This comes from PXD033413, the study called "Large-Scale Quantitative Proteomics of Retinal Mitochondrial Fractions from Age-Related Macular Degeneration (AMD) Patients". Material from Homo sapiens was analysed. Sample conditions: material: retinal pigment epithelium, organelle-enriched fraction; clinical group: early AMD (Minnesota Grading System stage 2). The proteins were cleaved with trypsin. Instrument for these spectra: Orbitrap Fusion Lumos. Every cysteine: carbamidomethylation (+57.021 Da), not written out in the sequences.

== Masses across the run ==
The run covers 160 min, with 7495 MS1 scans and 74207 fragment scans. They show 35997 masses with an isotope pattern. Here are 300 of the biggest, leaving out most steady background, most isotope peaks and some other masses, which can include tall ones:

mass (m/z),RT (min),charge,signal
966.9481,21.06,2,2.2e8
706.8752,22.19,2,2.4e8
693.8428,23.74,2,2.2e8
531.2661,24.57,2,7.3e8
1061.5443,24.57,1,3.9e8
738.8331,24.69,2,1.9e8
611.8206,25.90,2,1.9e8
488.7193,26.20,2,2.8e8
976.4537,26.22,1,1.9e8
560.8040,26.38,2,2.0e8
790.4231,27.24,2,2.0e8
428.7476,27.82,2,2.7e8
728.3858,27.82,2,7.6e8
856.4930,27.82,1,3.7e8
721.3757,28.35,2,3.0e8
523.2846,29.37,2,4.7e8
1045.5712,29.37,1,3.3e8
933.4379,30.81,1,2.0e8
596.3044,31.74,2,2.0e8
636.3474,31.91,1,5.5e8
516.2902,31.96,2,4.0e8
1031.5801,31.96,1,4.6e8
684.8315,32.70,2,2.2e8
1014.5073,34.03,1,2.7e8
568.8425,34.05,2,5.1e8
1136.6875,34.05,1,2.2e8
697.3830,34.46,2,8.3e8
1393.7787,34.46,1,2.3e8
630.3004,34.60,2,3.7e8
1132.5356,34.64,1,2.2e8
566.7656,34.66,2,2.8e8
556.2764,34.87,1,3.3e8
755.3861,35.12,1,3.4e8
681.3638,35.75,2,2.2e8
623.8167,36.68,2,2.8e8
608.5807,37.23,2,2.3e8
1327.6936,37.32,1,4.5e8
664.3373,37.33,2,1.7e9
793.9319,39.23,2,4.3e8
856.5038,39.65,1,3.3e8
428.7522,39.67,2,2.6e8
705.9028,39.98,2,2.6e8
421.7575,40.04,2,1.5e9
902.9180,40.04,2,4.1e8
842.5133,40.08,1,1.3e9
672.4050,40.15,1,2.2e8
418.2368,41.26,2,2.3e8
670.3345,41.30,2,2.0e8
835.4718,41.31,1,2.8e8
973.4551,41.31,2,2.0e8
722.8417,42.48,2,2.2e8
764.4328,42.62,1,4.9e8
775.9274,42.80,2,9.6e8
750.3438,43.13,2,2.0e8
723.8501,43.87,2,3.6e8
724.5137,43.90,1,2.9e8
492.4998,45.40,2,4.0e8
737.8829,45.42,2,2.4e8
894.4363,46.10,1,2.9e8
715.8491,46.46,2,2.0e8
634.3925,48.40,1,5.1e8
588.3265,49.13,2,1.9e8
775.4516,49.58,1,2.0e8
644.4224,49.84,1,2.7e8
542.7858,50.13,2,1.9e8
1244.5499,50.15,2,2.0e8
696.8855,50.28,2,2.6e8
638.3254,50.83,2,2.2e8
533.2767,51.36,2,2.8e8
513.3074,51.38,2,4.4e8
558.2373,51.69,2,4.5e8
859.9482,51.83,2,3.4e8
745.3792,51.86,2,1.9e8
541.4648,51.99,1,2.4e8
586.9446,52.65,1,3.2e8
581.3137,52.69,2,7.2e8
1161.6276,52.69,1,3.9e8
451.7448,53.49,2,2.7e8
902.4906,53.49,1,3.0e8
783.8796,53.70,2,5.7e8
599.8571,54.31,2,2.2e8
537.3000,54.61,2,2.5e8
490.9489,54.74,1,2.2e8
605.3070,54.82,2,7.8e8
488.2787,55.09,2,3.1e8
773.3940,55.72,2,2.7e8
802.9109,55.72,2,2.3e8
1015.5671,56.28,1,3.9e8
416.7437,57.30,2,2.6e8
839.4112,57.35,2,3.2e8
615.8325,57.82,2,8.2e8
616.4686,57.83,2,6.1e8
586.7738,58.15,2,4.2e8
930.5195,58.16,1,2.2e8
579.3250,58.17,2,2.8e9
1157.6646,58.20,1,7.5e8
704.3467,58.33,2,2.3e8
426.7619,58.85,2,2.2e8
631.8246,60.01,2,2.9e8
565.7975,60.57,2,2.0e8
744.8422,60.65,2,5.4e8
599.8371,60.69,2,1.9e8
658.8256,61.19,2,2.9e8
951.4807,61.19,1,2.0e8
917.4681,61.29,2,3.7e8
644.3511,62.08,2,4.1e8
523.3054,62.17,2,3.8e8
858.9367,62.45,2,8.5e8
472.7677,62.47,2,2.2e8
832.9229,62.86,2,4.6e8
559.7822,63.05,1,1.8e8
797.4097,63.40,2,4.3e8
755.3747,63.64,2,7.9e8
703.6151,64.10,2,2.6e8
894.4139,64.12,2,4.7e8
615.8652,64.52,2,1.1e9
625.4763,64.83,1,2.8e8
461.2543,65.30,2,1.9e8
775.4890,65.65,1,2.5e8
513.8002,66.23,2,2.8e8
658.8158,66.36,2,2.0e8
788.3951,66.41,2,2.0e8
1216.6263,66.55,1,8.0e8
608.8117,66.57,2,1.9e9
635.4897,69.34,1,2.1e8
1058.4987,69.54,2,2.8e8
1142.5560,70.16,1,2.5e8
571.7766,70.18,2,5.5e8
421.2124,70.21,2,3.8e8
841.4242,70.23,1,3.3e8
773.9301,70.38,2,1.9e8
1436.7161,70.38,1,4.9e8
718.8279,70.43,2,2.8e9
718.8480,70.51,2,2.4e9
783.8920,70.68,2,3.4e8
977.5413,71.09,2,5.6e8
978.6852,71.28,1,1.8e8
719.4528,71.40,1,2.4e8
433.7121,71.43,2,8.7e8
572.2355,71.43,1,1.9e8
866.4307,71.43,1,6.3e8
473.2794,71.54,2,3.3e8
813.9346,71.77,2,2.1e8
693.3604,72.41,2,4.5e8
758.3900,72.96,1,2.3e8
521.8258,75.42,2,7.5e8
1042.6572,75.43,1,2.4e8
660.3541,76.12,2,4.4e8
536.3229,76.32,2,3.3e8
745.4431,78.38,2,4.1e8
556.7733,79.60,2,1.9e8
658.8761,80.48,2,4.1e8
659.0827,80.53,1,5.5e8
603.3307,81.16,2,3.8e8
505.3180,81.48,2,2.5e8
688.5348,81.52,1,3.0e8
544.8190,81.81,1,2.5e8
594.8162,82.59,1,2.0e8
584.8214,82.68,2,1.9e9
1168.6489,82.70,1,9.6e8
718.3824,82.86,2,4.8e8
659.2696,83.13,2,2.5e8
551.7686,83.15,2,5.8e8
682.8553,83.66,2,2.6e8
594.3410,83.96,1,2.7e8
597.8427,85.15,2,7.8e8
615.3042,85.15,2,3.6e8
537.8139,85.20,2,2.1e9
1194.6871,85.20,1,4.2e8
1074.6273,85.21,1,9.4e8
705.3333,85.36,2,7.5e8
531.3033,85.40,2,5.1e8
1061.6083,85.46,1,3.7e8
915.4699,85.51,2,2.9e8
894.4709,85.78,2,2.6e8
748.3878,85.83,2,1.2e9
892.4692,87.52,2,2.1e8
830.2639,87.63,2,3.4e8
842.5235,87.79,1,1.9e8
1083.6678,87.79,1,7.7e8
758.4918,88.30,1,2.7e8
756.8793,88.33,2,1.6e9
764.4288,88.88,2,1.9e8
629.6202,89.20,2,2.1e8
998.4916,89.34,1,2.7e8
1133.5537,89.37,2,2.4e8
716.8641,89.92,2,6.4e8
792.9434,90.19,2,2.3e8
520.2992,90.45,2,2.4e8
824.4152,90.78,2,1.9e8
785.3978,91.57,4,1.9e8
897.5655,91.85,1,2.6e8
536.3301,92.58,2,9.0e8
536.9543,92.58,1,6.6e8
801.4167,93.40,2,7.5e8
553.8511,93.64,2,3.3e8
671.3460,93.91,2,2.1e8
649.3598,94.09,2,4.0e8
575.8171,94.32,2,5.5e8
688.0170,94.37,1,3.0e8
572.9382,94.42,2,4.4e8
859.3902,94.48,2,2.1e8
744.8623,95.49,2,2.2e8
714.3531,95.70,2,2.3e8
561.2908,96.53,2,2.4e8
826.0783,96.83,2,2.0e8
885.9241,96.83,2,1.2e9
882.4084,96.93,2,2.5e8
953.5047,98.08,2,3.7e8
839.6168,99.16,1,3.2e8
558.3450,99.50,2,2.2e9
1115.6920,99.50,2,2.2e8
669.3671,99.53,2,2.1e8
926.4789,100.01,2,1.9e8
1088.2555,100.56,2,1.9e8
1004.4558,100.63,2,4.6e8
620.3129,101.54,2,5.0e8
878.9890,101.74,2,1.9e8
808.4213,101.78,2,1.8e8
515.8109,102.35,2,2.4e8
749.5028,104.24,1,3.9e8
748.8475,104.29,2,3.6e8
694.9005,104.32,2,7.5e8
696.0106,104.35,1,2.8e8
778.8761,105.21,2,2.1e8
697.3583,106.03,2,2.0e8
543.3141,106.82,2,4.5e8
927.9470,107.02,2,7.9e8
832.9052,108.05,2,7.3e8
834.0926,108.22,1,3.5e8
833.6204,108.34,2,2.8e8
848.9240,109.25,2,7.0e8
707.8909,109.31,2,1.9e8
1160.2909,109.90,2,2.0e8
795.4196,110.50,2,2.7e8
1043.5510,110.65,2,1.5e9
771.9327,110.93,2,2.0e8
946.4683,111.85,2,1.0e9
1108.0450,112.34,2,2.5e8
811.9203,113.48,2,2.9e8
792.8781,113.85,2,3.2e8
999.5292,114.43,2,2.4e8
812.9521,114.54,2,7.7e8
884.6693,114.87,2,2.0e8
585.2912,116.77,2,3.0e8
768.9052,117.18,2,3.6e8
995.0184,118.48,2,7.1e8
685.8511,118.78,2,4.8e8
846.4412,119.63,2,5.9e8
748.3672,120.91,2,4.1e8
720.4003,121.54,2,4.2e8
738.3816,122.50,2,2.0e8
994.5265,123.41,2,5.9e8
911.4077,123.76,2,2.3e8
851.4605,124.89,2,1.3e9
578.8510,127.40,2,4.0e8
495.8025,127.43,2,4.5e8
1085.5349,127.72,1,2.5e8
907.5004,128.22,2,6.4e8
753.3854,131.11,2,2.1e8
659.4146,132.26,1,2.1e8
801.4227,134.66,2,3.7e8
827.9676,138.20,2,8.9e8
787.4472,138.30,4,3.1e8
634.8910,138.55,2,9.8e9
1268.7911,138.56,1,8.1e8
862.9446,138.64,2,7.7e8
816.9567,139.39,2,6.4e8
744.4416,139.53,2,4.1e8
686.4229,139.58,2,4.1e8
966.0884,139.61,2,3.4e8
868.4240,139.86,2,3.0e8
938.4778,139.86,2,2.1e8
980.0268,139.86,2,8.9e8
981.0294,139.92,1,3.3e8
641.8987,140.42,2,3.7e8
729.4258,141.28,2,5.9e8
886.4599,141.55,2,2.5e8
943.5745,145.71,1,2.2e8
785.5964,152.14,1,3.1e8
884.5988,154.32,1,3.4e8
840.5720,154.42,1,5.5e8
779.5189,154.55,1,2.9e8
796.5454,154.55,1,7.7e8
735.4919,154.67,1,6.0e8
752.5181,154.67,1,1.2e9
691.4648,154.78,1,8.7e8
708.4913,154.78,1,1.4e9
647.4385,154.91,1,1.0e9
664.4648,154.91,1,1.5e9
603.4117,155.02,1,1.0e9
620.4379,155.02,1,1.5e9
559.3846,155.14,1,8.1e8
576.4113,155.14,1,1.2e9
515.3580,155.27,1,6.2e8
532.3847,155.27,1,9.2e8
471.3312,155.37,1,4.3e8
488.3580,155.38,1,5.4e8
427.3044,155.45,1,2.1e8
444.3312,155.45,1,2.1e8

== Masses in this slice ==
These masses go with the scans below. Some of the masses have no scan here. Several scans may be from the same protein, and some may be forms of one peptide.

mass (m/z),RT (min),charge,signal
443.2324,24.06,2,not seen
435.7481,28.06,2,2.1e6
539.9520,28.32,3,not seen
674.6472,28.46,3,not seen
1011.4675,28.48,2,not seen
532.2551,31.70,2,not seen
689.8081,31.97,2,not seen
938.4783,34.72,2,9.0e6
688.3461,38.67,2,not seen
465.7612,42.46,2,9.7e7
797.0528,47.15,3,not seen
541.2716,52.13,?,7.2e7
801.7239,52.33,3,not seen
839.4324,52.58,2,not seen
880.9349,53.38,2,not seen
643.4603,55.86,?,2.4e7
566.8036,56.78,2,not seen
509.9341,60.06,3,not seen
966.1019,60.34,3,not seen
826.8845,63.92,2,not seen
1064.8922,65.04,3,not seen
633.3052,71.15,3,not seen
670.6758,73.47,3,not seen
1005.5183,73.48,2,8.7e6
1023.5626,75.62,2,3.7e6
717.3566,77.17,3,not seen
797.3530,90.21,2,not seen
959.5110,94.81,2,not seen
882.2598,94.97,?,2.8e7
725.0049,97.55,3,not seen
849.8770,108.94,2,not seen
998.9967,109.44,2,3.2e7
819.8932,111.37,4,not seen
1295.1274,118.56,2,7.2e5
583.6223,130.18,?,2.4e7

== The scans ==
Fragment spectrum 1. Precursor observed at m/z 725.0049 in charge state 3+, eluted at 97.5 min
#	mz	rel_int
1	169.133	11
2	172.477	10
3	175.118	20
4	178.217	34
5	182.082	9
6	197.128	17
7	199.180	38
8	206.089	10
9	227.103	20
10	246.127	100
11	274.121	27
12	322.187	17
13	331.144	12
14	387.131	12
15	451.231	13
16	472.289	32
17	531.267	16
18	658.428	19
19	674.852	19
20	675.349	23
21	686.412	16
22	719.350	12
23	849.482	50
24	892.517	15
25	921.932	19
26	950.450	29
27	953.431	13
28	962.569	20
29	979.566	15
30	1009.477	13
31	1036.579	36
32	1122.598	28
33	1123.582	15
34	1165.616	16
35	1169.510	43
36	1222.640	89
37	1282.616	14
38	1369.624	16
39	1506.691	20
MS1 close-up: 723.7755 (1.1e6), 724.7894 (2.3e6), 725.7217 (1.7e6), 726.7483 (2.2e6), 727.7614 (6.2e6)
Peptide candidates:
* CLGPPAAHSLSEEMELEFR - 0.99
Interpreted peaks: 175.118 -> y(1); 246.127 -> a(2); 274.121 -> b(2); 322.187 -> y(2); 331.144 -> b(3); 451.231 -> y(3); 675.349 -> y(5)-H2O; 921.932 -> y(16)++; 950.450 -> y(17)++; 953.431 -> y(7); 1169.510 -> y(9); 1282.616 -> y(10); 1369.624 -> y(11); 1506.691 -> y(12)

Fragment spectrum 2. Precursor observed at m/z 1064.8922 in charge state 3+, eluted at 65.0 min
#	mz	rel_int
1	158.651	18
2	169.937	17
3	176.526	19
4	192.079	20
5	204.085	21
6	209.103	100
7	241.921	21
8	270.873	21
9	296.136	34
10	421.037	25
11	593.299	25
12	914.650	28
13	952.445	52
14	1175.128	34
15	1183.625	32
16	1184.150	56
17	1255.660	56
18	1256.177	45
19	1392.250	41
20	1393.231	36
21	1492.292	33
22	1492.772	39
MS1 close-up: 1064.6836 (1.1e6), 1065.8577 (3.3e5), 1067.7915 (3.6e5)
Peptide candidates: unidentified

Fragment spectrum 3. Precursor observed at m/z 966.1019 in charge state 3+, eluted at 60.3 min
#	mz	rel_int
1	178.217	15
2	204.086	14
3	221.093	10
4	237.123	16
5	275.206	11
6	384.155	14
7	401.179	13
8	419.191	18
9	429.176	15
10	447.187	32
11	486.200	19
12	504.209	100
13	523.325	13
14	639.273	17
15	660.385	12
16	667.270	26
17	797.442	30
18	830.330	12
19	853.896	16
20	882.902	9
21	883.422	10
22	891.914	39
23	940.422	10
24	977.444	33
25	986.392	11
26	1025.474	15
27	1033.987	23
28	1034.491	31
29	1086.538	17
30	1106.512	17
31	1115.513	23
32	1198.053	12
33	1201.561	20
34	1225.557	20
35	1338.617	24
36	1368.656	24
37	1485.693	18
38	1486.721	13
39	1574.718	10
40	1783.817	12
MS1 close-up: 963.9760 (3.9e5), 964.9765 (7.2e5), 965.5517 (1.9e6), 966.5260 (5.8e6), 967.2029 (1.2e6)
Peptide candidates:
* (pyro)-QATYGYYLGNPAEFHDSSDHHTFKK - 0.99
Interpreted peaks: 221.093 -> YG internal; 275.206 -> y(2); 384.155 -> YGY internal; 419.191 -> a(4); 429.176 -> b(4)-H2O; 447.187 -> b(4); 486.200 -> b(5)-H2O; 504.209 -> b(5); 523.325 -> y(4); 639.273 -> a(6); 660.385 -> y(5); 667.270 -> b(6); 797.442 -> y(6); 830.330 -> b(7); 882.902 -> y(15)-H2O++; 891.914 -> y(15)++; 940.422 -> y(16)-NH3++; 977.444 -> y(17)++; 1025.474 -> y(18)-NH3++; 1033.987 -> y(18)++; 1034.491 -> y(18)++ 13C; 1086.538 -> y(9); 1106.512 -> y(19)-H2O++; 1115.513 -> y(19)++; 1201.561 -> y(10); 1225.557 -> y(21)++; 1338.617 -> y(11); 1485.693 -> y(12)

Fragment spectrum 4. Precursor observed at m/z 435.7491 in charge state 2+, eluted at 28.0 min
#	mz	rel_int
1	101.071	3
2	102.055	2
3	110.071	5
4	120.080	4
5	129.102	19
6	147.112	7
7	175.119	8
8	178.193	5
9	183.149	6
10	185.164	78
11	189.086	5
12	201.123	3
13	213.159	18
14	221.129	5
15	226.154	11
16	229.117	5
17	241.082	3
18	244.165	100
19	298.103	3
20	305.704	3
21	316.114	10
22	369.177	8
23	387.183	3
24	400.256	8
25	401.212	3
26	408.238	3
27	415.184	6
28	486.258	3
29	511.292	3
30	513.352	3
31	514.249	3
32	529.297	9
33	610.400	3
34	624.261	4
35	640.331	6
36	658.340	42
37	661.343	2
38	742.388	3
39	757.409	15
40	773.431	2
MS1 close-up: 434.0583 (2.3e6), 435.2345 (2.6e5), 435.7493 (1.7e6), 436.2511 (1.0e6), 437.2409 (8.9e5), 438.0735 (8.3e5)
Peptide candidates:
* LVEEGVPK - 0.99
Interpreted peaks: 102.055 -> imm(E); 129.102 -> y(1)-H2O; 147.112 -> y(1); 185.164 -> a(2); 201.123 -> VE-CO internal; 213.159 -> b(2); 226.154 -> y(2)-H2O; 229.117 -> VE internal; 244.165 -> y(2); 298.103 -> EEG-H2O internal; 316.114 -> EEG internal; 400.256 -> y(4); 415.184 -> VEEG internal; 511.292 -> y(5)-H2O; 529.297 -> y(5); 640.331 -> y(6)-H2O; 658.340 -> y(6); 757.409 -> y(7)

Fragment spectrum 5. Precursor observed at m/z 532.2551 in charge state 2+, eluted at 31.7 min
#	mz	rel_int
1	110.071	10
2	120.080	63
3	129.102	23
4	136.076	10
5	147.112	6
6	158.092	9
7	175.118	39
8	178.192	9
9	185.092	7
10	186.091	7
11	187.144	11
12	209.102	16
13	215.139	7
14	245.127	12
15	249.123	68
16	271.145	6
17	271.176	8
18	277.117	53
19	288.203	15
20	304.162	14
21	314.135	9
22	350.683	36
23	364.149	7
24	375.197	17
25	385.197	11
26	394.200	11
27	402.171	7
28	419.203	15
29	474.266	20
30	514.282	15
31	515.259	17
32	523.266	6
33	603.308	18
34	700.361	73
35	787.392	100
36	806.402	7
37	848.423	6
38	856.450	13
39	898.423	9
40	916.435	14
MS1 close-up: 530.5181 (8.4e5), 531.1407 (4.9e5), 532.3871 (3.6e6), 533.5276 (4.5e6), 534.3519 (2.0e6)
Peptide candidates:
* FESPEVAER - 0.99
Interpreted peaks: 120.080 -> imm(F); 158.092 -> y(1)-NH3; 175.118 -> y(1); 185.092 -> SP internal; 249.123 -> a(2); 277.117 -> b(2); 304.162 -> y(2); 314.135 -> ESP internal; 350.683 -> y(6)++; 364.149 -> b(3); 375.197 -> y(3); 385.197 -> y(7)-H2O++; 394.200 -> y(7)++; 474.266 -> y(4); 603.308 -> y(5); 700.361 -> y(6); 787.392 -> y(7); 898.423 -> y(8)-H2O; 916.435 -> y(8)

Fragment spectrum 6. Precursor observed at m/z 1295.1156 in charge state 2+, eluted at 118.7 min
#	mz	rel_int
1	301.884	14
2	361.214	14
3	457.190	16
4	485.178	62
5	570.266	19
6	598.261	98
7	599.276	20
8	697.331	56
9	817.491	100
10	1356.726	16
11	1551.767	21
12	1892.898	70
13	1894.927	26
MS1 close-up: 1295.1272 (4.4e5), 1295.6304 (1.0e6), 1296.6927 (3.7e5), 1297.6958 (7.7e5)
Peptide candidates:
* YN(-nh3)SHLVPEDGTLTCSDPGIYVLR - 0.35
Interpreted peaks: 485.178 -> b(4); 570.266 -> a(5); 598.261 -> b(5); 697.331 -> b(6); 817.491 -> y(7); 1551.767 -> y(14); 1892.898 -> y(17)

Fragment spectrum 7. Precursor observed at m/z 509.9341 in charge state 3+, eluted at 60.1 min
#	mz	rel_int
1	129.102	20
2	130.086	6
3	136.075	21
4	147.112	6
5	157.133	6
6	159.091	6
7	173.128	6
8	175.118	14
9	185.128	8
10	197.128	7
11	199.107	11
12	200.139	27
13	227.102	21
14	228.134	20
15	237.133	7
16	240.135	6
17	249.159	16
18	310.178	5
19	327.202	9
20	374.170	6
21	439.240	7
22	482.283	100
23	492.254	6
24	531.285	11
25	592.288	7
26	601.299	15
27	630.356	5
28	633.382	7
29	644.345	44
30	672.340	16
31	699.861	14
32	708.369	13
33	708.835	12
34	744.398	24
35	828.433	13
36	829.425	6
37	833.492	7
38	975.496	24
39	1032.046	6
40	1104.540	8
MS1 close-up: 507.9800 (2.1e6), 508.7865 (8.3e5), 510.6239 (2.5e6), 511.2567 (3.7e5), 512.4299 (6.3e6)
Peptide candidates:
* NLVPEFGVSSSHVR - 0.99
Interpreted peaks: 175.118 -> y(1); 200.139 -> a(2); 228.134 -> b(2); 310.178 -> b(3)-NH3; 327.202 -> b(3); 374.170 -> PEF internal; 592.288 -> y(11)-H2O++; 601.299 -> y(11)++; 672.340 -> y(6); 828.433 -> y(8); 975.496 -> y(9); 1104.540 -> y(10)

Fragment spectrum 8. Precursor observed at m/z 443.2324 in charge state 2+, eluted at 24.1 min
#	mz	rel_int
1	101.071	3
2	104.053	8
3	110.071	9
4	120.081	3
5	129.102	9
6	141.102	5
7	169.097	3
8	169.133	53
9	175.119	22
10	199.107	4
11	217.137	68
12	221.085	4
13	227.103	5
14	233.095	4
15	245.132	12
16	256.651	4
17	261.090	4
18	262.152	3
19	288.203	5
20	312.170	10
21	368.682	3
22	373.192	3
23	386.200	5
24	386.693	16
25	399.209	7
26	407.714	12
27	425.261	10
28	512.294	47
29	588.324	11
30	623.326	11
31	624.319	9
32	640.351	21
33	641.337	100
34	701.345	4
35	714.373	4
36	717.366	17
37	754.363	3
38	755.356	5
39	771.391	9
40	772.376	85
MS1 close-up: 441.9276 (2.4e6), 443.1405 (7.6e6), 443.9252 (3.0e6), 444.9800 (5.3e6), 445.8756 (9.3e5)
Peptide candidates:
* IMESHLR - 0.99
Interpreted peaks: 104.053 -> imm(M); 110.071 -> imm(H); 175.119 -> y(1); 217.137 -> a(2); 233.095 -> ME-CO internal; 245.132 -> b(2); 256.651 -> y(4)++; 261.090 -> ME internal; 288.203 -> y(2); 312.170 -> y(5)-H2O++; 386.693 -> y(6)++; 425.261 -> y(3); 512.294 -> y(4); 623.326 -> y(5)-H2O; 641.337 -> y(5); 754.363 -> y(6)-H2O; 755.356 -> y(6)-NH3; 772.376 -> y(6)

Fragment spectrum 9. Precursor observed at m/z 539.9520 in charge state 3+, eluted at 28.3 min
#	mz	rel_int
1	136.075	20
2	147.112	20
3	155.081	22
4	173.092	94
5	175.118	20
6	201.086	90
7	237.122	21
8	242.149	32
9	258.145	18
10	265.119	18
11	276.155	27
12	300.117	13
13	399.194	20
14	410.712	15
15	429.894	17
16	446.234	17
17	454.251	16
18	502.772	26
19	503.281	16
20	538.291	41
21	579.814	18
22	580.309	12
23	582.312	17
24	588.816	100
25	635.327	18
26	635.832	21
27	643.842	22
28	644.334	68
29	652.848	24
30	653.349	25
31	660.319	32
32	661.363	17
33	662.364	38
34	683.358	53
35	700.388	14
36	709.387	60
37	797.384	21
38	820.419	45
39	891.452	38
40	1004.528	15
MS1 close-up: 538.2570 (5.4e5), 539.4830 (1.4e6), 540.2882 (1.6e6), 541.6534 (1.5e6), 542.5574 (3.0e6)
Peptide candidates:
* AELQTALAHTQHAAR - 0.99
Interpreted peaks: 173.092 -> a(2); 175.118 -> y(1); 201.086 -> b(2); 242.149 -> LQ internal; 410.712 -> y(7)++; 446.234 -> y(8)++; 454.251 -> y(4); 502.772 -> y(9)++; 538.291 -> y(10)++; 579.814 -> y(11)-H2O++; 580.309 -> y(11)-NH3++; 582.312 -> y(5); 588.816 -> y(11)++; 643.842 -> y(12)-H2O++; 644.334 -> y(12)-NH3++; 652.848 -> y(12)++; 653.349 -> y(12)++ 13C; 683.358 -> y(6); 700.388 -> y(13)-H2O++; 709.387 -> y(13)++; 820.419 -> y(7); 891.452 -> y(8); 1004.528 -> y(9)

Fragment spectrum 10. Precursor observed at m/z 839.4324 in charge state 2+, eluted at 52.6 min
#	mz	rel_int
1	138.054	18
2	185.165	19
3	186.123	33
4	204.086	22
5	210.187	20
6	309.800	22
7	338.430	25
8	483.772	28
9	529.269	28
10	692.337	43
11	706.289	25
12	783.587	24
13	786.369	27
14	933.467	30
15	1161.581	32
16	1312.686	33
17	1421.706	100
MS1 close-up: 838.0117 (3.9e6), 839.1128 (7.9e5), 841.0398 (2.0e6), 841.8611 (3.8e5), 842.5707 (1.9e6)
Peptide candidates:
* AGKPYDLQIYPQER - 0.90
Interpreted peaks: 186.123 -> GK internal; 529.269 -> y(4); 692.337 -> y(5); 933.467 -> y(7); 1161.581 -> y(9); 1421.706 -> y(11)

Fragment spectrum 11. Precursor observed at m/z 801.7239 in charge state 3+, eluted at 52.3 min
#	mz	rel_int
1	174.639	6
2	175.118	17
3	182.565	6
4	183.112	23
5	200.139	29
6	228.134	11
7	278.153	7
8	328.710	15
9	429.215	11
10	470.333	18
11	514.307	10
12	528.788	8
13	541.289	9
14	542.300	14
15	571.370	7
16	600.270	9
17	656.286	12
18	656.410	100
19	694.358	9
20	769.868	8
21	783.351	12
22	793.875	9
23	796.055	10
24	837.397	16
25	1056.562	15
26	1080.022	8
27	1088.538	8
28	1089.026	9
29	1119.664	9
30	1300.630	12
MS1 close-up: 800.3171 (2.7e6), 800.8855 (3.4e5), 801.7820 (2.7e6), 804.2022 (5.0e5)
Peptide candidates:
* QVTSNSLSGTQEDGLDDPR(me)LEK - 0.30
* QVTSNSLSGTQEDGLDDPRLE(me)K - 0.10
These differ only in where the modification sits.
Interpreted peaks (best match): 200.139 -> a(2); 228.134 -> b(2); 328.710 -> y(5)++; 528.788 -> y(9)++; 600.270 -> b(6)-NH3; 656.410 -> y(5); 793.875 -> y(14)++; 796.055 -> prec-NH3+++; 837.397 -> y(15)++; 1056.562 -> y(9); 1080.022 -> y(20)-NH3++; 1088.538 -> y(20)++; 1300.630 -> y(11)

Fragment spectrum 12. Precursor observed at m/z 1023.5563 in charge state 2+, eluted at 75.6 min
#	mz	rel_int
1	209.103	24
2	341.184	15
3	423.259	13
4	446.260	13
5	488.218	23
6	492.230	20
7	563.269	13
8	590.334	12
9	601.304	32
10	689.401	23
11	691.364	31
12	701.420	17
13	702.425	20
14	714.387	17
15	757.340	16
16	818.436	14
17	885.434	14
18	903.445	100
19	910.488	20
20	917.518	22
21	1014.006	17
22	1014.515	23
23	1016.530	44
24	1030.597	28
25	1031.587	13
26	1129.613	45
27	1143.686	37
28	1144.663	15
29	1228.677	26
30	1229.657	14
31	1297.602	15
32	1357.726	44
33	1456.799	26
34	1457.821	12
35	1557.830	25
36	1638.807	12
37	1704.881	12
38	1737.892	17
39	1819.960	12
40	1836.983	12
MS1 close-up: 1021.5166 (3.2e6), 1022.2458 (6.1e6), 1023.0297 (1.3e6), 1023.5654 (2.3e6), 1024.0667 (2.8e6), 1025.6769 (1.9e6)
Peptide candidates:
* KVNFTVEVLLPDKASEEK - 0.99
Interpreted peaks: 341.184 -> PDK internal; 492.230 -> y(4); 563.269 -> y(5); 590.334 -> b(5); 689.401 -> b(6); 691.364 -> y(6); 818.436 -> b(7); 885.434 -> y(8)-H2O; 903.445 -> y(8); 917.518 -> b(8); 1016.530 -> y(9); 1030.597 -> b(9); 1129.613 -> y(10); 1143.686 -> b(10); 1228.677 -> y(11); 1357.726 -> y(12); 1456.799 -> y(13); 1557.830 -> y(14); 1704.881 -> y(15)

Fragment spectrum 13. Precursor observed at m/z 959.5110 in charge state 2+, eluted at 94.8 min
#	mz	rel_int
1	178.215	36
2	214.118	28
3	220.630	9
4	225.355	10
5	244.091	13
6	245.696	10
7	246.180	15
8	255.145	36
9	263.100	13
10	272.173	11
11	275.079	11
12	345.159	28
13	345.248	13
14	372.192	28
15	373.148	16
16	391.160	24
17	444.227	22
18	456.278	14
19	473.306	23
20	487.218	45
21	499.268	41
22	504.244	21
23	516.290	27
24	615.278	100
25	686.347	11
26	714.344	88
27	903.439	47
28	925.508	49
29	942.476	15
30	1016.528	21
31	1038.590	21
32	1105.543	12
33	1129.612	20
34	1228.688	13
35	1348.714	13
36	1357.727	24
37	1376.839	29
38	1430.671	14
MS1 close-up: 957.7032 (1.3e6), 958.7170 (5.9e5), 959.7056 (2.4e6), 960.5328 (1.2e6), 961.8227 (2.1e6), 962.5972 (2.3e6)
Against scan 12, the neutral mass is about 128.09 Da lighter. Recurring here: that scan's y(8), y(9), y(10), y(11) and y(12).
Peptide candidates:
* VNFTVEVLLPDKASEEK - 0.90
Interpreted peaks: 214.118 -> b(2); 444.227 -> b(4)-H2O; 903.439 -> y(8); 1016.528 -> y(9); 1129.612 -> y(10); 1228.688 -> y(11); 1357.727 -> y(12)

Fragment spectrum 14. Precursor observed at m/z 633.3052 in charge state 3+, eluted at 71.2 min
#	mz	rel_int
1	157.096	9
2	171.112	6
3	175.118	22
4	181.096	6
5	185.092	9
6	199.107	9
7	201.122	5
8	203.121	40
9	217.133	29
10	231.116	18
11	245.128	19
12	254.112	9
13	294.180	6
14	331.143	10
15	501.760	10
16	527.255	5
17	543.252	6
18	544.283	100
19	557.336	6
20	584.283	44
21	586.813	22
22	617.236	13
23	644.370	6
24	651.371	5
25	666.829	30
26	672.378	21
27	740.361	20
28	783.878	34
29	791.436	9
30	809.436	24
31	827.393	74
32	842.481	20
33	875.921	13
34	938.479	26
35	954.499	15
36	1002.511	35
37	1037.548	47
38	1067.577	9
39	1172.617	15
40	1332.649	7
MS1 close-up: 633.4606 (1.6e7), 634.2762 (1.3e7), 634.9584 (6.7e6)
Peptide candidates:
* FPSSFCGICGLKPTGNR - 0.99
Interpreted peaks: 157.096 -> PS-CO internal; 171.112 -> GI internal; 175.118 -> y(1); 181.096 -> PT-H2O internal; 185.092 -> PS internal; 199.107 -> PT internal; 217.133 -> a(2); 245.128 -> b(2); 331.143 -> CGI internal; 501.760 -> y(9)++; 527.255 -> y(5)-NH3; 544.283 -> y(5); 584.283 -> y(16)+++; 586.813 -> y(11)++; 666.829 -> y(12)++; 672.378 -> y(6); 740.361 -> y(13)++; 783.878 -> y(14)++; 827.393 -> y(15)++; 842.481 -> y(8); 875.921 -> y(16)++; 1002.511 -> y(9); 1172.617 -> y(11); 1332.649 -> y(12)

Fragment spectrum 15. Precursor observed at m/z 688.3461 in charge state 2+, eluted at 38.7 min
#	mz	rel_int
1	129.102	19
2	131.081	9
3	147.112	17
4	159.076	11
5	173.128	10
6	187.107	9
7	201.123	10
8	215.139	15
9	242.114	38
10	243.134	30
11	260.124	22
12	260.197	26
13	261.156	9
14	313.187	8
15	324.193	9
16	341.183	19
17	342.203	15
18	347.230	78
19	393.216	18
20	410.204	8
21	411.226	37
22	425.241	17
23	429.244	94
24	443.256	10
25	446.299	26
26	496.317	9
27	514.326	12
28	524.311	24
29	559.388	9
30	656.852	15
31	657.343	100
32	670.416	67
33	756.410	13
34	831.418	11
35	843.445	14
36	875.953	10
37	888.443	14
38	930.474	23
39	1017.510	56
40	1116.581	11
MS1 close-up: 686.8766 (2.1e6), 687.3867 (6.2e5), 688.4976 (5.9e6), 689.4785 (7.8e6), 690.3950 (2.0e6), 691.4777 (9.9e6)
Peptide candidates:
* SATVSSSVPMPAGGK - 0.99
Interpreted peaks: 129.102 -> y(1)-H2O; 131.081 -> a(2); 147.112 -> y(1); 159.076 -> b(2); 173.128 -> TV-CO internal; 187.107 -> y(2)-NH3; 201.123 -> TV internal; 242.114 -> b(3)-H2O; 260.124 -> b(3); 261.156 -> y(3); 341.183 -> b(4)-H2O; 429.244 -> y(5); 657.343 -> y(7); 756.410 -> y(8); 843.445 -> y(9); 930.474 -> y(10); 1017.510 -> y(11); 1116.581 -> y(12)

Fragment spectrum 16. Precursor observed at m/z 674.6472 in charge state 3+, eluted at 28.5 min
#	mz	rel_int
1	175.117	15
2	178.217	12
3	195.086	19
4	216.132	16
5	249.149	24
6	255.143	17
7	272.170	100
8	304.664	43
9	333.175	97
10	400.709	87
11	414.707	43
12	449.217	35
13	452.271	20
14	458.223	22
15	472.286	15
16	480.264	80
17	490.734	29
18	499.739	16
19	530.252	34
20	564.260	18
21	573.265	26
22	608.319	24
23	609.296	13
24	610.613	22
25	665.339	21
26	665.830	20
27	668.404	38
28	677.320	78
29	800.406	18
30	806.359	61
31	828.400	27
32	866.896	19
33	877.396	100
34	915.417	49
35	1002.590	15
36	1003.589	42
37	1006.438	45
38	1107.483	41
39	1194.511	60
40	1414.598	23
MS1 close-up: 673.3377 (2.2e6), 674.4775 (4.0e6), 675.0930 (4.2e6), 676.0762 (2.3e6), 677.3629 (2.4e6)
Peptide candidates:
* RVSHQGYSTEAEFEEPR - 0.99
Interpreted peaks: 175.117 -> y(1); 255.143 -> y(2)-NH3; 272.170 -> y(2); 304.664 -> b(5)++; 333.175 -> b(6)++; 414.707 -> b(7)++; 449.217 -> b(8)-H2O++; 452.271 -> a(4); 458.223 -> b(8)++; 480.264 -> b(4); 499.739 -> b(9)-H2O++; 530.252 -> y(4); 564.260 -> b(10)-H2O++; 573.265 -> b(10)++; 608.319 -> b(5); 665.339 -> b(6); 677.320 -> y(5); 800.406 -> a(7); 806.359 -> y(6); 828.400 -> b(7); 877.396 -> y(7); 1006.438 -> y(8); 1107.483 -> y(9); 1194.511 -> y(10); 1414.598 -> y(12)

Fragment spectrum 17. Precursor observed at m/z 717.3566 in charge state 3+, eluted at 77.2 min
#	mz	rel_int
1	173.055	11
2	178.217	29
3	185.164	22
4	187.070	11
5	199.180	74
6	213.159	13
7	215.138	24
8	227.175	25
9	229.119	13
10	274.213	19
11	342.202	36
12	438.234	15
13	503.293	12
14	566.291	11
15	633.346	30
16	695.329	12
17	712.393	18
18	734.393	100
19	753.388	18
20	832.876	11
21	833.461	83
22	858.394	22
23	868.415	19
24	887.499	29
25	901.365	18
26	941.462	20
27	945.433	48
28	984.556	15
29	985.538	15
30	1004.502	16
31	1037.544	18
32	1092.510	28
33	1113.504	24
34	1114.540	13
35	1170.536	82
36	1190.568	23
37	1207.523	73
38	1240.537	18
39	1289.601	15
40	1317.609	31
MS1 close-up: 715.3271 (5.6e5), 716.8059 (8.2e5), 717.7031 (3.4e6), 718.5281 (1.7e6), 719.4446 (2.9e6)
Peptide candidates:
* IVDRIDNDGDGFVTTEE(me)LK - 0.15
* IVDRIDNDGDGFVTTE(me)ELK - 0.15
These differ only in where the modification sits.
Interpreted peaks (best match): 185.164 -> a(2); 213.159 -> b(2); 633.346 -> y(5); 712.393 -> b(6); 734.393 -> y(6); 833.461 -> y(7); 941.462 -> b(8); 1037.544 -> y(9); 1113.504 -> b(10); 1170.536 -> b(11); 1289.601 -> a(12); 1317.609 -> b(12)

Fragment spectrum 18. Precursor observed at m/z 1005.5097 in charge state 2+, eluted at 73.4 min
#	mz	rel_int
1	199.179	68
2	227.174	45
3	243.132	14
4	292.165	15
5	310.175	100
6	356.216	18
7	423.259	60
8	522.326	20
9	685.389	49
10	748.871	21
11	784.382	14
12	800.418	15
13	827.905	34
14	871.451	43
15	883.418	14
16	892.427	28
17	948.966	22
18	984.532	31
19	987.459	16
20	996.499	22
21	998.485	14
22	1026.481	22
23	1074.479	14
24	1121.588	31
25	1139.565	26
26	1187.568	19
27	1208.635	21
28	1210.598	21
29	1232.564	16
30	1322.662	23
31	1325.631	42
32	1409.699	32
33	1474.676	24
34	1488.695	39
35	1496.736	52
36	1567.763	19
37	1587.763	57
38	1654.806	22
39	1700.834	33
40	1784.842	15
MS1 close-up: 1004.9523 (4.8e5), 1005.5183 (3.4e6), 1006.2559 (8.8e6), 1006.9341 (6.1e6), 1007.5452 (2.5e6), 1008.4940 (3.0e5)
Peptide candidates:
* ILESASSNSHLADYVLYK - 0.99
Interpreted peaks: 199.179 -> a(2); 227.174 -> b(2); 243.132 -> LE internal; 292.165 -> y(2)-H2O; 310.175 -> y(2); 356.216 -> b(3); 423.259 -> y(3); 522.326 -> y(4); 685.389 -> y(5); 748.871 -> y(13)++; 784.382 -> y(14)++; 800.418 -> y(6); 827.905 -> y(15)++; 871.451 -> y(7); 883.418 -> y(16)-H2O++; 892.427 -> y(16)++; 948.966 -> y(17)++; 984.532 -> y(8); 996.499 -> prec-H2O++; 998.485 -> a(10); 1026.481 -> b(10); 1121.588 -> y(9); 1139.565 -> b(11); 1208.635 -> y(10); 1210.598 -> b(12); 1322.662 -> y(11); 1325.631 -> b(13); 1409.699 -> y(12); 1488.695 -> b(14); 1496.736 -> y(13); 1567.763 -> y(14); 1587.763 -> b(15); 1654.806 -> y(15); 1700.834 -> b(16)

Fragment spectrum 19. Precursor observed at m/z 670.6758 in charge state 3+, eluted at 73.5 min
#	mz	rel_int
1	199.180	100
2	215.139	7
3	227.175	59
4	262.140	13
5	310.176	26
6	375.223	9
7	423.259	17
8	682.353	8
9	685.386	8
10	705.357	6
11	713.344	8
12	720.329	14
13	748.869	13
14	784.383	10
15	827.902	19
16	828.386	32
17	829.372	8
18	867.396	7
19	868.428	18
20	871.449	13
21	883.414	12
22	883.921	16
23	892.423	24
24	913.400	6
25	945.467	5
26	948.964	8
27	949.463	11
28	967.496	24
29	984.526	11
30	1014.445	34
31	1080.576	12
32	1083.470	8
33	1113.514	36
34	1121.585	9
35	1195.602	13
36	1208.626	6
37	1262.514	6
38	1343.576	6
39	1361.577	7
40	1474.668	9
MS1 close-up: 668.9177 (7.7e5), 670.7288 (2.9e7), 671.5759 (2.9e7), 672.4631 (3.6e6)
The same neutral mass as scan 18, in a different charge state and at about the same time. Recurring here: scan 18's y(8), y(9), y(10), y(13)++, y(14)++, y(15)++, y(16)++ and y(17)++.
Peptide candidates:
* ILESASSNSHLADYVLYK - 0.99
Interpreted peaks: 199.180 -> a(2); 227.175 -> b(2); 310.176 -> y(2); 423.259 -> y(3); 685.386 -> y(5); 705.357 -> y(12)++; 748.869 -> y(13)++; 784.383 -> y(14)++; 827.902 -> y(15)++; 871.449 -> y(7); 883.414 -> y(16)-H2O++; 883.921 -> y(16)-NH3++; 892.423 -> y(16)++; 948.964 -> y(17)++; 949.463 -> y(17)++ 13C; 967.496 -> y(8)-NH3; 984.526 -> y(8); 1121.585 -> y(9); 1208.626 -> y(10)

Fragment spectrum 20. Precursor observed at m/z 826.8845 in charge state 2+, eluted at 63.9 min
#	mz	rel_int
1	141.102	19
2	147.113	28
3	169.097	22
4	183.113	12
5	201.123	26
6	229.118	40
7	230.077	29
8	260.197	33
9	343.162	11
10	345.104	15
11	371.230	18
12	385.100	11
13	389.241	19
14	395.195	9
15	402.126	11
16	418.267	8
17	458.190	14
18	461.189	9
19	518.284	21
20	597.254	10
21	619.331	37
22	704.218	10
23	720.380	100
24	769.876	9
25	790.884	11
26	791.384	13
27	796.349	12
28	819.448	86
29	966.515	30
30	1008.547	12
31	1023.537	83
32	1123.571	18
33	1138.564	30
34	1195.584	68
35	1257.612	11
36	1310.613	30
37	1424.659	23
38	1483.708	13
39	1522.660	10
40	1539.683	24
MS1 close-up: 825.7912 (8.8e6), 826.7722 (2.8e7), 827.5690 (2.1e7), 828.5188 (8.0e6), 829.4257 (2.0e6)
Peptide candidates:
* IDNDGDGFVTTEELK - 0.99
Interpreted peaks: 147.113 -> y(1); 201.123 -> a(2); 229.118 -> b(2); 230.077 -> DN internal; 260.197 -> y(2); 343.162 -> b(3); 345.104 -> DND internal; 371.230 -> y(3)-H2O; 389.241 -> y(3); 402.126 -> DNDG internal; 458.190 -> b(4); 461.189 -> TTEE internal; 518.284 -> y(4); 619.331 -> y(5); 720.380 -> y(6); 819.448 -> y(7); 966.515 -> y(8); 1023.537 -> y(9); 1138.564 -> y(10); 1195.584 -> y(11); 1310.613 -> y(12); 1424.659 -> y(13); 1522.660 -> y(14)-NH3; 1539.683 -> y(14)

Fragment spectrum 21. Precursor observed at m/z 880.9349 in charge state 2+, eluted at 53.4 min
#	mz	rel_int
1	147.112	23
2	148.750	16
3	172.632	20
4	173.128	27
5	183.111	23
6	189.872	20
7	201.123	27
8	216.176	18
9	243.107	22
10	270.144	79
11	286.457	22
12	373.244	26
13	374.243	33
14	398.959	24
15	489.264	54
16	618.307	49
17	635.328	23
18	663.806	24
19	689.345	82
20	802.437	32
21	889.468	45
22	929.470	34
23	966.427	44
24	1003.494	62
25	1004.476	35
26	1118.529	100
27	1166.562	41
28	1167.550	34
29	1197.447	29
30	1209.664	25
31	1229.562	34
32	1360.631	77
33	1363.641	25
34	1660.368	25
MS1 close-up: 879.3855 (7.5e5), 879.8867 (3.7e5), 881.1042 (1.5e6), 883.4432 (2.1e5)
Peptide candidates:
* LSSLNQDNSLAEDNLK - 0.99
Interpreted peaks: 147.112 -> y(1); 173.128 -> a(2); 183.111 -> b(2)-H2O; 201.123 -> b(2); 243.107 -> NQ internal; 270.144 -> b(3)-H2O; 374.243 -> y(3); 489.264 -> y(4); 618.307 -> y(5); 689.345 -> y(6); 889.468 -> y(8); 1118.529 -> y(10); 1229.562 -> y(11)-NH3; 1360.631 -> y(12)

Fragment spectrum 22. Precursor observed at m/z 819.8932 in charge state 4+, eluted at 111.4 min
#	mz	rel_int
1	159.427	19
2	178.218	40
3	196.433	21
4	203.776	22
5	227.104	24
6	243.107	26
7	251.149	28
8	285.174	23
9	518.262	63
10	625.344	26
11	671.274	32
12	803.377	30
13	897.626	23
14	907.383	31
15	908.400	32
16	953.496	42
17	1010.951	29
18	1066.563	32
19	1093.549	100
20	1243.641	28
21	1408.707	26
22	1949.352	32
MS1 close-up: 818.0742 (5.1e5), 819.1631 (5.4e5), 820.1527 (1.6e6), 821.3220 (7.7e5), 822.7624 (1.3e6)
Peptide candidates:
* NQMAEPPPPEPPAGPSEVEQQLQAEAEHLR - 0.60
Interpreted peaks: 243.107 -> b(2); 518.262 -> PPPPE internal; 625.344 -> y(5); 671.274 -> b(6); 953.496 -> y(8); 1066.563 -> y(9); 1093.549 -> y(20)++

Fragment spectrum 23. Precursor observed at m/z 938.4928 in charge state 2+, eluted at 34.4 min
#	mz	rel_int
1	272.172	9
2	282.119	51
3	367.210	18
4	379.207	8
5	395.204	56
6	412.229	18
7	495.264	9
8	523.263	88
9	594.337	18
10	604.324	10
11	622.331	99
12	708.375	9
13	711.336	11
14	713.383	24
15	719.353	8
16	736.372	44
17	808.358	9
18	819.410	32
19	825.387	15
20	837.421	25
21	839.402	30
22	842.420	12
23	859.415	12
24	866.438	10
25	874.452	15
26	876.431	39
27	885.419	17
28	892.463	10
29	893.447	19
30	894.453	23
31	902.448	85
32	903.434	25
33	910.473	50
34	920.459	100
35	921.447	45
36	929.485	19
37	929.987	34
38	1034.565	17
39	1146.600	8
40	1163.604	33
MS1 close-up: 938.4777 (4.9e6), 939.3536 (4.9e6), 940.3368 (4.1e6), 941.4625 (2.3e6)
Peptide candidates:
* KPTSALDEPVSHWRPR - 0.90
Interpreted peaks: 272.172 -> y(2); 713.383 -> b(7); 842.420 -> b(8); 874.452 -> y(15)++; 929.485 -> prec-H2O++; 929.987 -> prec-NH3++; 1034.565 -> y(8); 1163.604 -> y(9)

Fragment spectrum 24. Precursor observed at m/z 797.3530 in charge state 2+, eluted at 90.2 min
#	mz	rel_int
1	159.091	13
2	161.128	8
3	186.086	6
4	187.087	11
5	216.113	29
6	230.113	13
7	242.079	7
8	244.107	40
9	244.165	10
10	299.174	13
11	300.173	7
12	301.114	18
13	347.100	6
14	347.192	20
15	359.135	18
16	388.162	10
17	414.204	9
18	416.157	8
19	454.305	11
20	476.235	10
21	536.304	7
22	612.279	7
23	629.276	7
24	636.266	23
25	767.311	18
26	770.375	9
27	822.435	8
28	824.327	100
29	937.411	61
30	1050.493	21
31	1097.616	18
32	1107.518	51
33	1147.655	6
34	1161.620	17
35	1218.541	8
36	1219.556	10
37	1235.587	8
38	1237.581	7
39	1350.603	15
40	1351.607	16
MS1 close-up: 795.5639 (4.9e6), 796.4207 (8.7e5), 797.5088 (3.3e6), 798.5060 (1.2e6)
Peptide candidates:
* GWDQGLLGMCEGE(me)K - 0.70
* GWDQGLLGMCEGEK(me) - 0.20
These differ only in where the modification sits.
Interpreted peaks (best match): 159.091 -> imm(W); 186.086 -> QG internal; 216.113 -> a(2); 244.107 -> b(2); 299.174 -> QGL internal; 301.114 -> DQG internal; 347.100 -> CEG internal; 347.192 -> y(3); 359.135 -> b(3); 476.235 -> y(4); 636.266 -> y(5); 767.311 -> y(6); 824.327 -> y(7); 937.411 -> y(8); 1050.493 -> y(9); 1107.518 -> y(10); 1218.541 -> y(11)-NH3; 1235.587 -> y(11); 1350.603 -> y(12); 1351.607 -> y(12) 13C

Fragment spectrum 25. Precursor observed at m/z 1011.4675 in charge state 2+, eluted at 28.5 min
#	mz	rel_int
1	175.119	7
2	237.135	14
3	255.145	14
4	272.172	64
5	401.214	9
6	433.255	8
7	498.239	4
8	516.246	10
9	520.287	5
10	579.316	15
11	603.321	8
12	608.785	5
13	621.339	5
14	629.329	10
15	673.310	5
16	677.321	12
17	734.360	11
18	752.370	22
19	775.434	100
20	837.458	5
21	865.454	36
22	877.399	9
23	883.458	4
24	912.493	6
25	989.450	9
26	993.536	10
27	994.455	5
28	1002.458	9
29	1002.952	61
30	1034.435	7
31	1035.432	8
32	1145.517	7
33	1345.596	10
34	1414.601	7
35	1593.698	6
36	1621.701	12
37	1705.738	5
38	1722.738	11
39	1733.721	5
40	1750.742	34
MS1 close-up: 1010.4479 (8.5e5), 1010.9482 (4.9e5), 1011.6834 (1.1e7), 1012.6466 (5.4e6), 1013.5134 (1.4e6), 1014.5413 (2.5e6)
Same neutral mass as scan 16, at another charge and at about the same time. Shared peaks include scan 16's y(1), y(2), y(5), y(7) and y(12).
Peptide candidates:
* RVSHQGYSTEAEFEEPR - 0.90
Interpreted peaks: 175.119 -> y(1); 255.145 -> y(2)-NH3; 272.172 -> y(2); 401.214 -> y(3); 608.785 -> b(11)++; 673.310 -> b(12)++; 677.321 -> y(5); 877.399 -> y(7); 1002.458 -> prec-H2O++; 1002.952 -> prec-NH3++; 1145.517 -> b(10); 1345.596 -> b(12); 1414.601 -> y(12); 1621.701 -> b(14); 1733.721 -> b(15)-NH3; 1750.742 -> b(15)

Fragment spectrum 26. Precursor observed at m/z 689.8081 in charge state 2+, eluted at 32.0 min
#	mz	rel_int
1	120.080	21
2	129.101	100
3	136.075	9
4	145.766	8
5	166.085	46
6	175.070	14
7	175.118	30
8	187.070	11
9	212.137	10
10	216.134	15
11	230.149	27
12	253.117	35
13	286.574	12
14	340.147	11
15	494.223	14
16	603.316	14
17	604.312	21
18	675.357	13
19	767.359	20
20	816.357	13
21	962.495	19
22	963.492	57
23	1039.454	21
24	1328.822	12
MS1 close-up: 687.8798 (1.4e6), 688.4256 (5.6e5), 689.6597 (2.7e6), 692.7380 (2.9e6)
Peptide candidates: none found

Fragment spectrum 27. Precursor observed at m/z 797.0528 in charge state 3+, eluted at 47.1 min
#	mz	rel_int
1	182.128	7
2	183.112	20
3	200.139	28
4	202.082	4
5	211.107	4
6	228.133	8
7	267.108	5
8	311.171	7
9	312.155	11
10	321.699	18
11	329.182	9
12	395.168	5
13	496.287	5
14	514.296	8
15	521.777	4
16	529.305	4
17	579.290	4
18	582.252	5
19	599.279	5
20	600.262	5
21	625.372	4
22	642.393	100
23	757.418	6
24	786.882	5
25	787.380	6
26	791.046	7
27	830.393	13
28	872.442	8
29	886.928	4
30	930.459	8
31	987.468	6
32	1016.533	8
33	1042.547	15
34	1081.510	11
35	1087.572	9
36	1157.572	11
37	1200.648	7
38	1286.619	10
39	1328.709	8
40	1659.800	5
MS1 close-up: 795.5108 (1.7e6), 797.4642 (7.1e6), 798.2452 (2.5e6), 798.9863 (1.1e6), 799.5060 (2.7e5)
Peptide candidates:
* QVTSNSLSGTQEDGLDDPRLEK - 0.99
Interpreted peaks: 200.139 -> a(2); 202.082 -> SN internal; 211.107 -> b(2)-NH3; 228.133 -> b(2); 311.171 -> b(3)-H2O; 312.155 -> b(3)-NH3; 321.699 -> y(5)++; 329.182 -> b(3); 496.287 -> PRLE internal; 521.777 -> y(9)++; 579.290 -> y(10)++; 599.279 -> b(6)-H2O; 600.262 -> b(6)-NH3; 625.372 -> y(5)-NH3; 642.393 -> y(5); 757.418 -> y(6); 786.882 -> y(14)++; 787.380 -> y(14)++ 13C; 791.046 -> prec-H2O+++; 830.393 -> y(15)++; 872.442 -> y(7); 886.928 -> y(16)++; 930.459 -> y(17)++; 987.468 -> y(18)++; 1042.547 -> y(9); 1081.510 -> y(20)++; 1157.572 -> y(10); 1286.619 -> y(11); 1659.800 -> y(15)

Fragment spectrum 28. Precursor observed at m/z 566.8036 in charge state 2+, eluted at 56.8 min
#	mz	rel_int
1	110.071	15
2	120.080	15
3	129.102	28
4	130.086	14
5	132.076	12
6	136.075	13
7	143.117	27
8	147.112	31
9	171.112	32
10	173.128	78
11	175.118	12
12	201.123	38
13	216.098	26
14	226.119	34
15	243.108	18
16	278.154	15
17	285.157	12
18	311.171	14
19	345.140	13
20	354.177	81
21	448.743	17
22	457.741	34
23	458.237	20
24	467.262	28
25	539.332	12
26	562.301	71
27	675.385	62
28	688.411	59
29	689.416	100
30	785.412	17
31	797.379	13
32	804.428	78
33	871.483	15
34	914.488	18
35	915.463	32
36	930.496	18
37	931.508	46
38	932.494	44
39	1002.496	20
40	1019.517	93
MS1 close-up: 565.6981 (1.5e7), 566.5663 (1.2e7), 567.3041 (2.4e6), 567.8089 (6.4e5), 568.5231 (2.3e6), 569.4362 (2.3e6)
Peptide candidates:
* ISQEIGNLMK - 0.99
Interpreted peaks: 129.102 -> y(1)-H2O; 130.086 -> y(1)-NH3; 143.117 -> IG-CO internal; 147.112 -> y(1); 171.112 -> IG internal; 173.128 -> a(2); 201.123 -> b(2); 216.098 -> SQ internal; 278.154 -> y(2); 285.157 -> IGN internal; 311.171 -> b(3)-H2O; 345.140 -> SQE internal; 457.741 -> y(8)-H2O++; 458.237 -> y(8)-NH3++; 562.301 -> y(5); 675.385 -> y(6); 804.428 -> y(7); 915.463 -> y(8)-NH3; 932.494 -> y(8); 1002.496 -> y(9)-NH3; 1019.517 -> y(9)

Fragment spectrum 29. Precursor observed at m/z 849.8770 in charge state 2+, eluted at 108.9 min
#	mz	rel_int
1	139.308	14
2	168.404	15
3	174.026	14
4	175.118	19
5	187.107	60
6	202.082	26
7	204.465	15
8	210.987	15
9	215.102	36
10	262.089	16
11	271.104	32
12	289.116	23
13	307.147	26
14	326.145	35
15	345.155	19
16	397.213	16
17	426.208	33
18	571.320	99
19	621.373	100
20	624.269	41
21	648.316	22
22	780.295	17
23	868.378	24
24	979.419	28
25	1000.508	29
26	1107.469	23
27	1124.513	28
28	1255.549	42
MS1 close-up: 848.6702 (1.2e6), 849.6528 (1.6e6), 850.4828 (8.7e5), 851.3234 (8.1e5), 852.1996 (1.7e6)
Peptide candidates:
* DVASAMQQMLTESCK - 0.90
Interpreted peaks: 187.107 -> a(2); 215.102 -> b(2); 307.147 -> y(2); 624.269 -> y(5); 868.378 -> y(7); 979.419 -> y(8)-NH3; 1107.469 -> y(9)-NH3; 1124.513 -> y(9); 1255.549 -> y(10)

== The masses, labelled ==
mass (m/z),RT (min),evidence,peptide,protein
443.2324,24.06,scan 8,IMESHLR,MAN2A1
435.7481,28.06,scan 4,LVEEGVPK,SLC33A1
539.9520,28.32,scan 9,AELQTALAHTQHAAR,GOLGA2
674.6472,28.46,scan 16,RVSHQGYSTEAEFEEPR,LRPAP1
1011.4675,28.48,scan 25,RVSHQGYSTEAEFEEPR,LRPAP1
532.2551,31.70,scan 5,FESPEVAER,HNRNPM
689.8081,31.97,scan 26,no label,-
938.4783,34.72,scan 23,KPTSALDEPVSHWRPR,CLPTM1L
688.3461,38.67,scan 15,SATVSSSVPMPAGGK,SPATA20
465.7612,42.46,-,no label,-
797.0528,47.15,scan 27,QVTSNSLSGTQEDGLDDPRLEK,LRPAP1
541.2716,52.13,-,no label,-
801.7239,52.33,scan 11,QVTSNSLSGTQEDGLDDPR(me)LEK (only a guess),"LRPAP1, if the peptide is right"
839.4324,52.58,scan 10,AGKPYDLQIYPQER,DPP8
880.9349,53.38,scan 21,LSSLNQDNSLAEDNLK,TRIP11
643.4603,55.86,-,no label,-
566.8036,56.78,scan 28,ISQEIGNLMK,P3H1
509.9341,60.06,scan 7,NLVPEFGVSSSHVR,PGS1
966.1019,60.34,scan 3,(pyro)-QATYGYYLGNPAEFHDSSDHHTFKK,RCN1
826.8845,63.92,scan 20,IDNDGDGFVTTEELK,RCN1
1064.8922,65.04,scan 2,no label,-
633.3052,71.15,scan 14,FPSSFCGICGLKPTGNR,FAAH
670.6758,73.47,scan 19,ILESASSNSHLADYVLYK,MAN2A1
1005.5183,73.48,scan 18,ILESASSNSHLADYVLYK,MAN2A1
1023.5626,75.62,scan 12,KVNFTVEVLLPDKASEEK,SEC14L2
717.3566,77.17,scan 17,IVDRIDNDGDGFVTTEE(me)LK (only a guess),"RCN1, if the peptide is right"
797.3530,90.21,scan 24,GWDQGLLGMCEGE(me)K (site uncertain),FKBP2
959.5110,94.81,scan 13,VNFTVEVLLPDKASEEK,SEC14L2
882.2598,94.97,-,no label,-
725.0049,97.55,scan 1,CLGPPAAHSLSEEMELEFR,P3H1
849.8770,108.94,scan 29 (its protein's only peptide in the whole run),DVASAMQQMLTESCK,LRSAM1 (rests on one peptide)
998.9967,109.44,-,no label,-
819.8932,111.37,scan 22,NQMAEPPPPEPPAGPSEVEQQLQAEAEHLR (uncertain),"GOLGA2, if the peptide is right"
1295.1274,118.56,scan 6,YN(-nh3)SHLVPEDGTLTCSDPGIYVLR (only a guess),"SEC14L2, if the peptide is right"
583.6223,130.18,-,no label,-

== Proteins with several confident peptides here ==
- Scans 1 and 28: 2 peptides of Prolyl 3-hydroxylase 1 (P3H1, Q32P28). These scans cover residues 123-141 and 417-426 of its 736 residues.
- Scans 3 and 20: 2 peptides of Reticulocalbin-1 (RCN1, Q15293). These scans cover residues 91-105 and 142-166 of its 331 residues. Scan 17 may belong here too.
- Scans 8, 18 and 19: 2 peptides of Alpha-mannosidase 2 (MAN2A1, Q16706). These scans cover residues 520-526 and 720-737 of its 1144 residues.
- Scans 12 and 13: 2 peptides of SEC14-like protein 2 (SEC14L2, O76054). These scans cover residues 376-393 of its 403 residues. Scan 6 may belong here too.
- Scans 16, 25 and 27: 2 peptides of Alpha-2-macroglobulin receptor-associated protein (LRPAP1, P30533). These scans cover residues 132-153 and 240-256 of its 357 residues. Scan 11 may belong here too.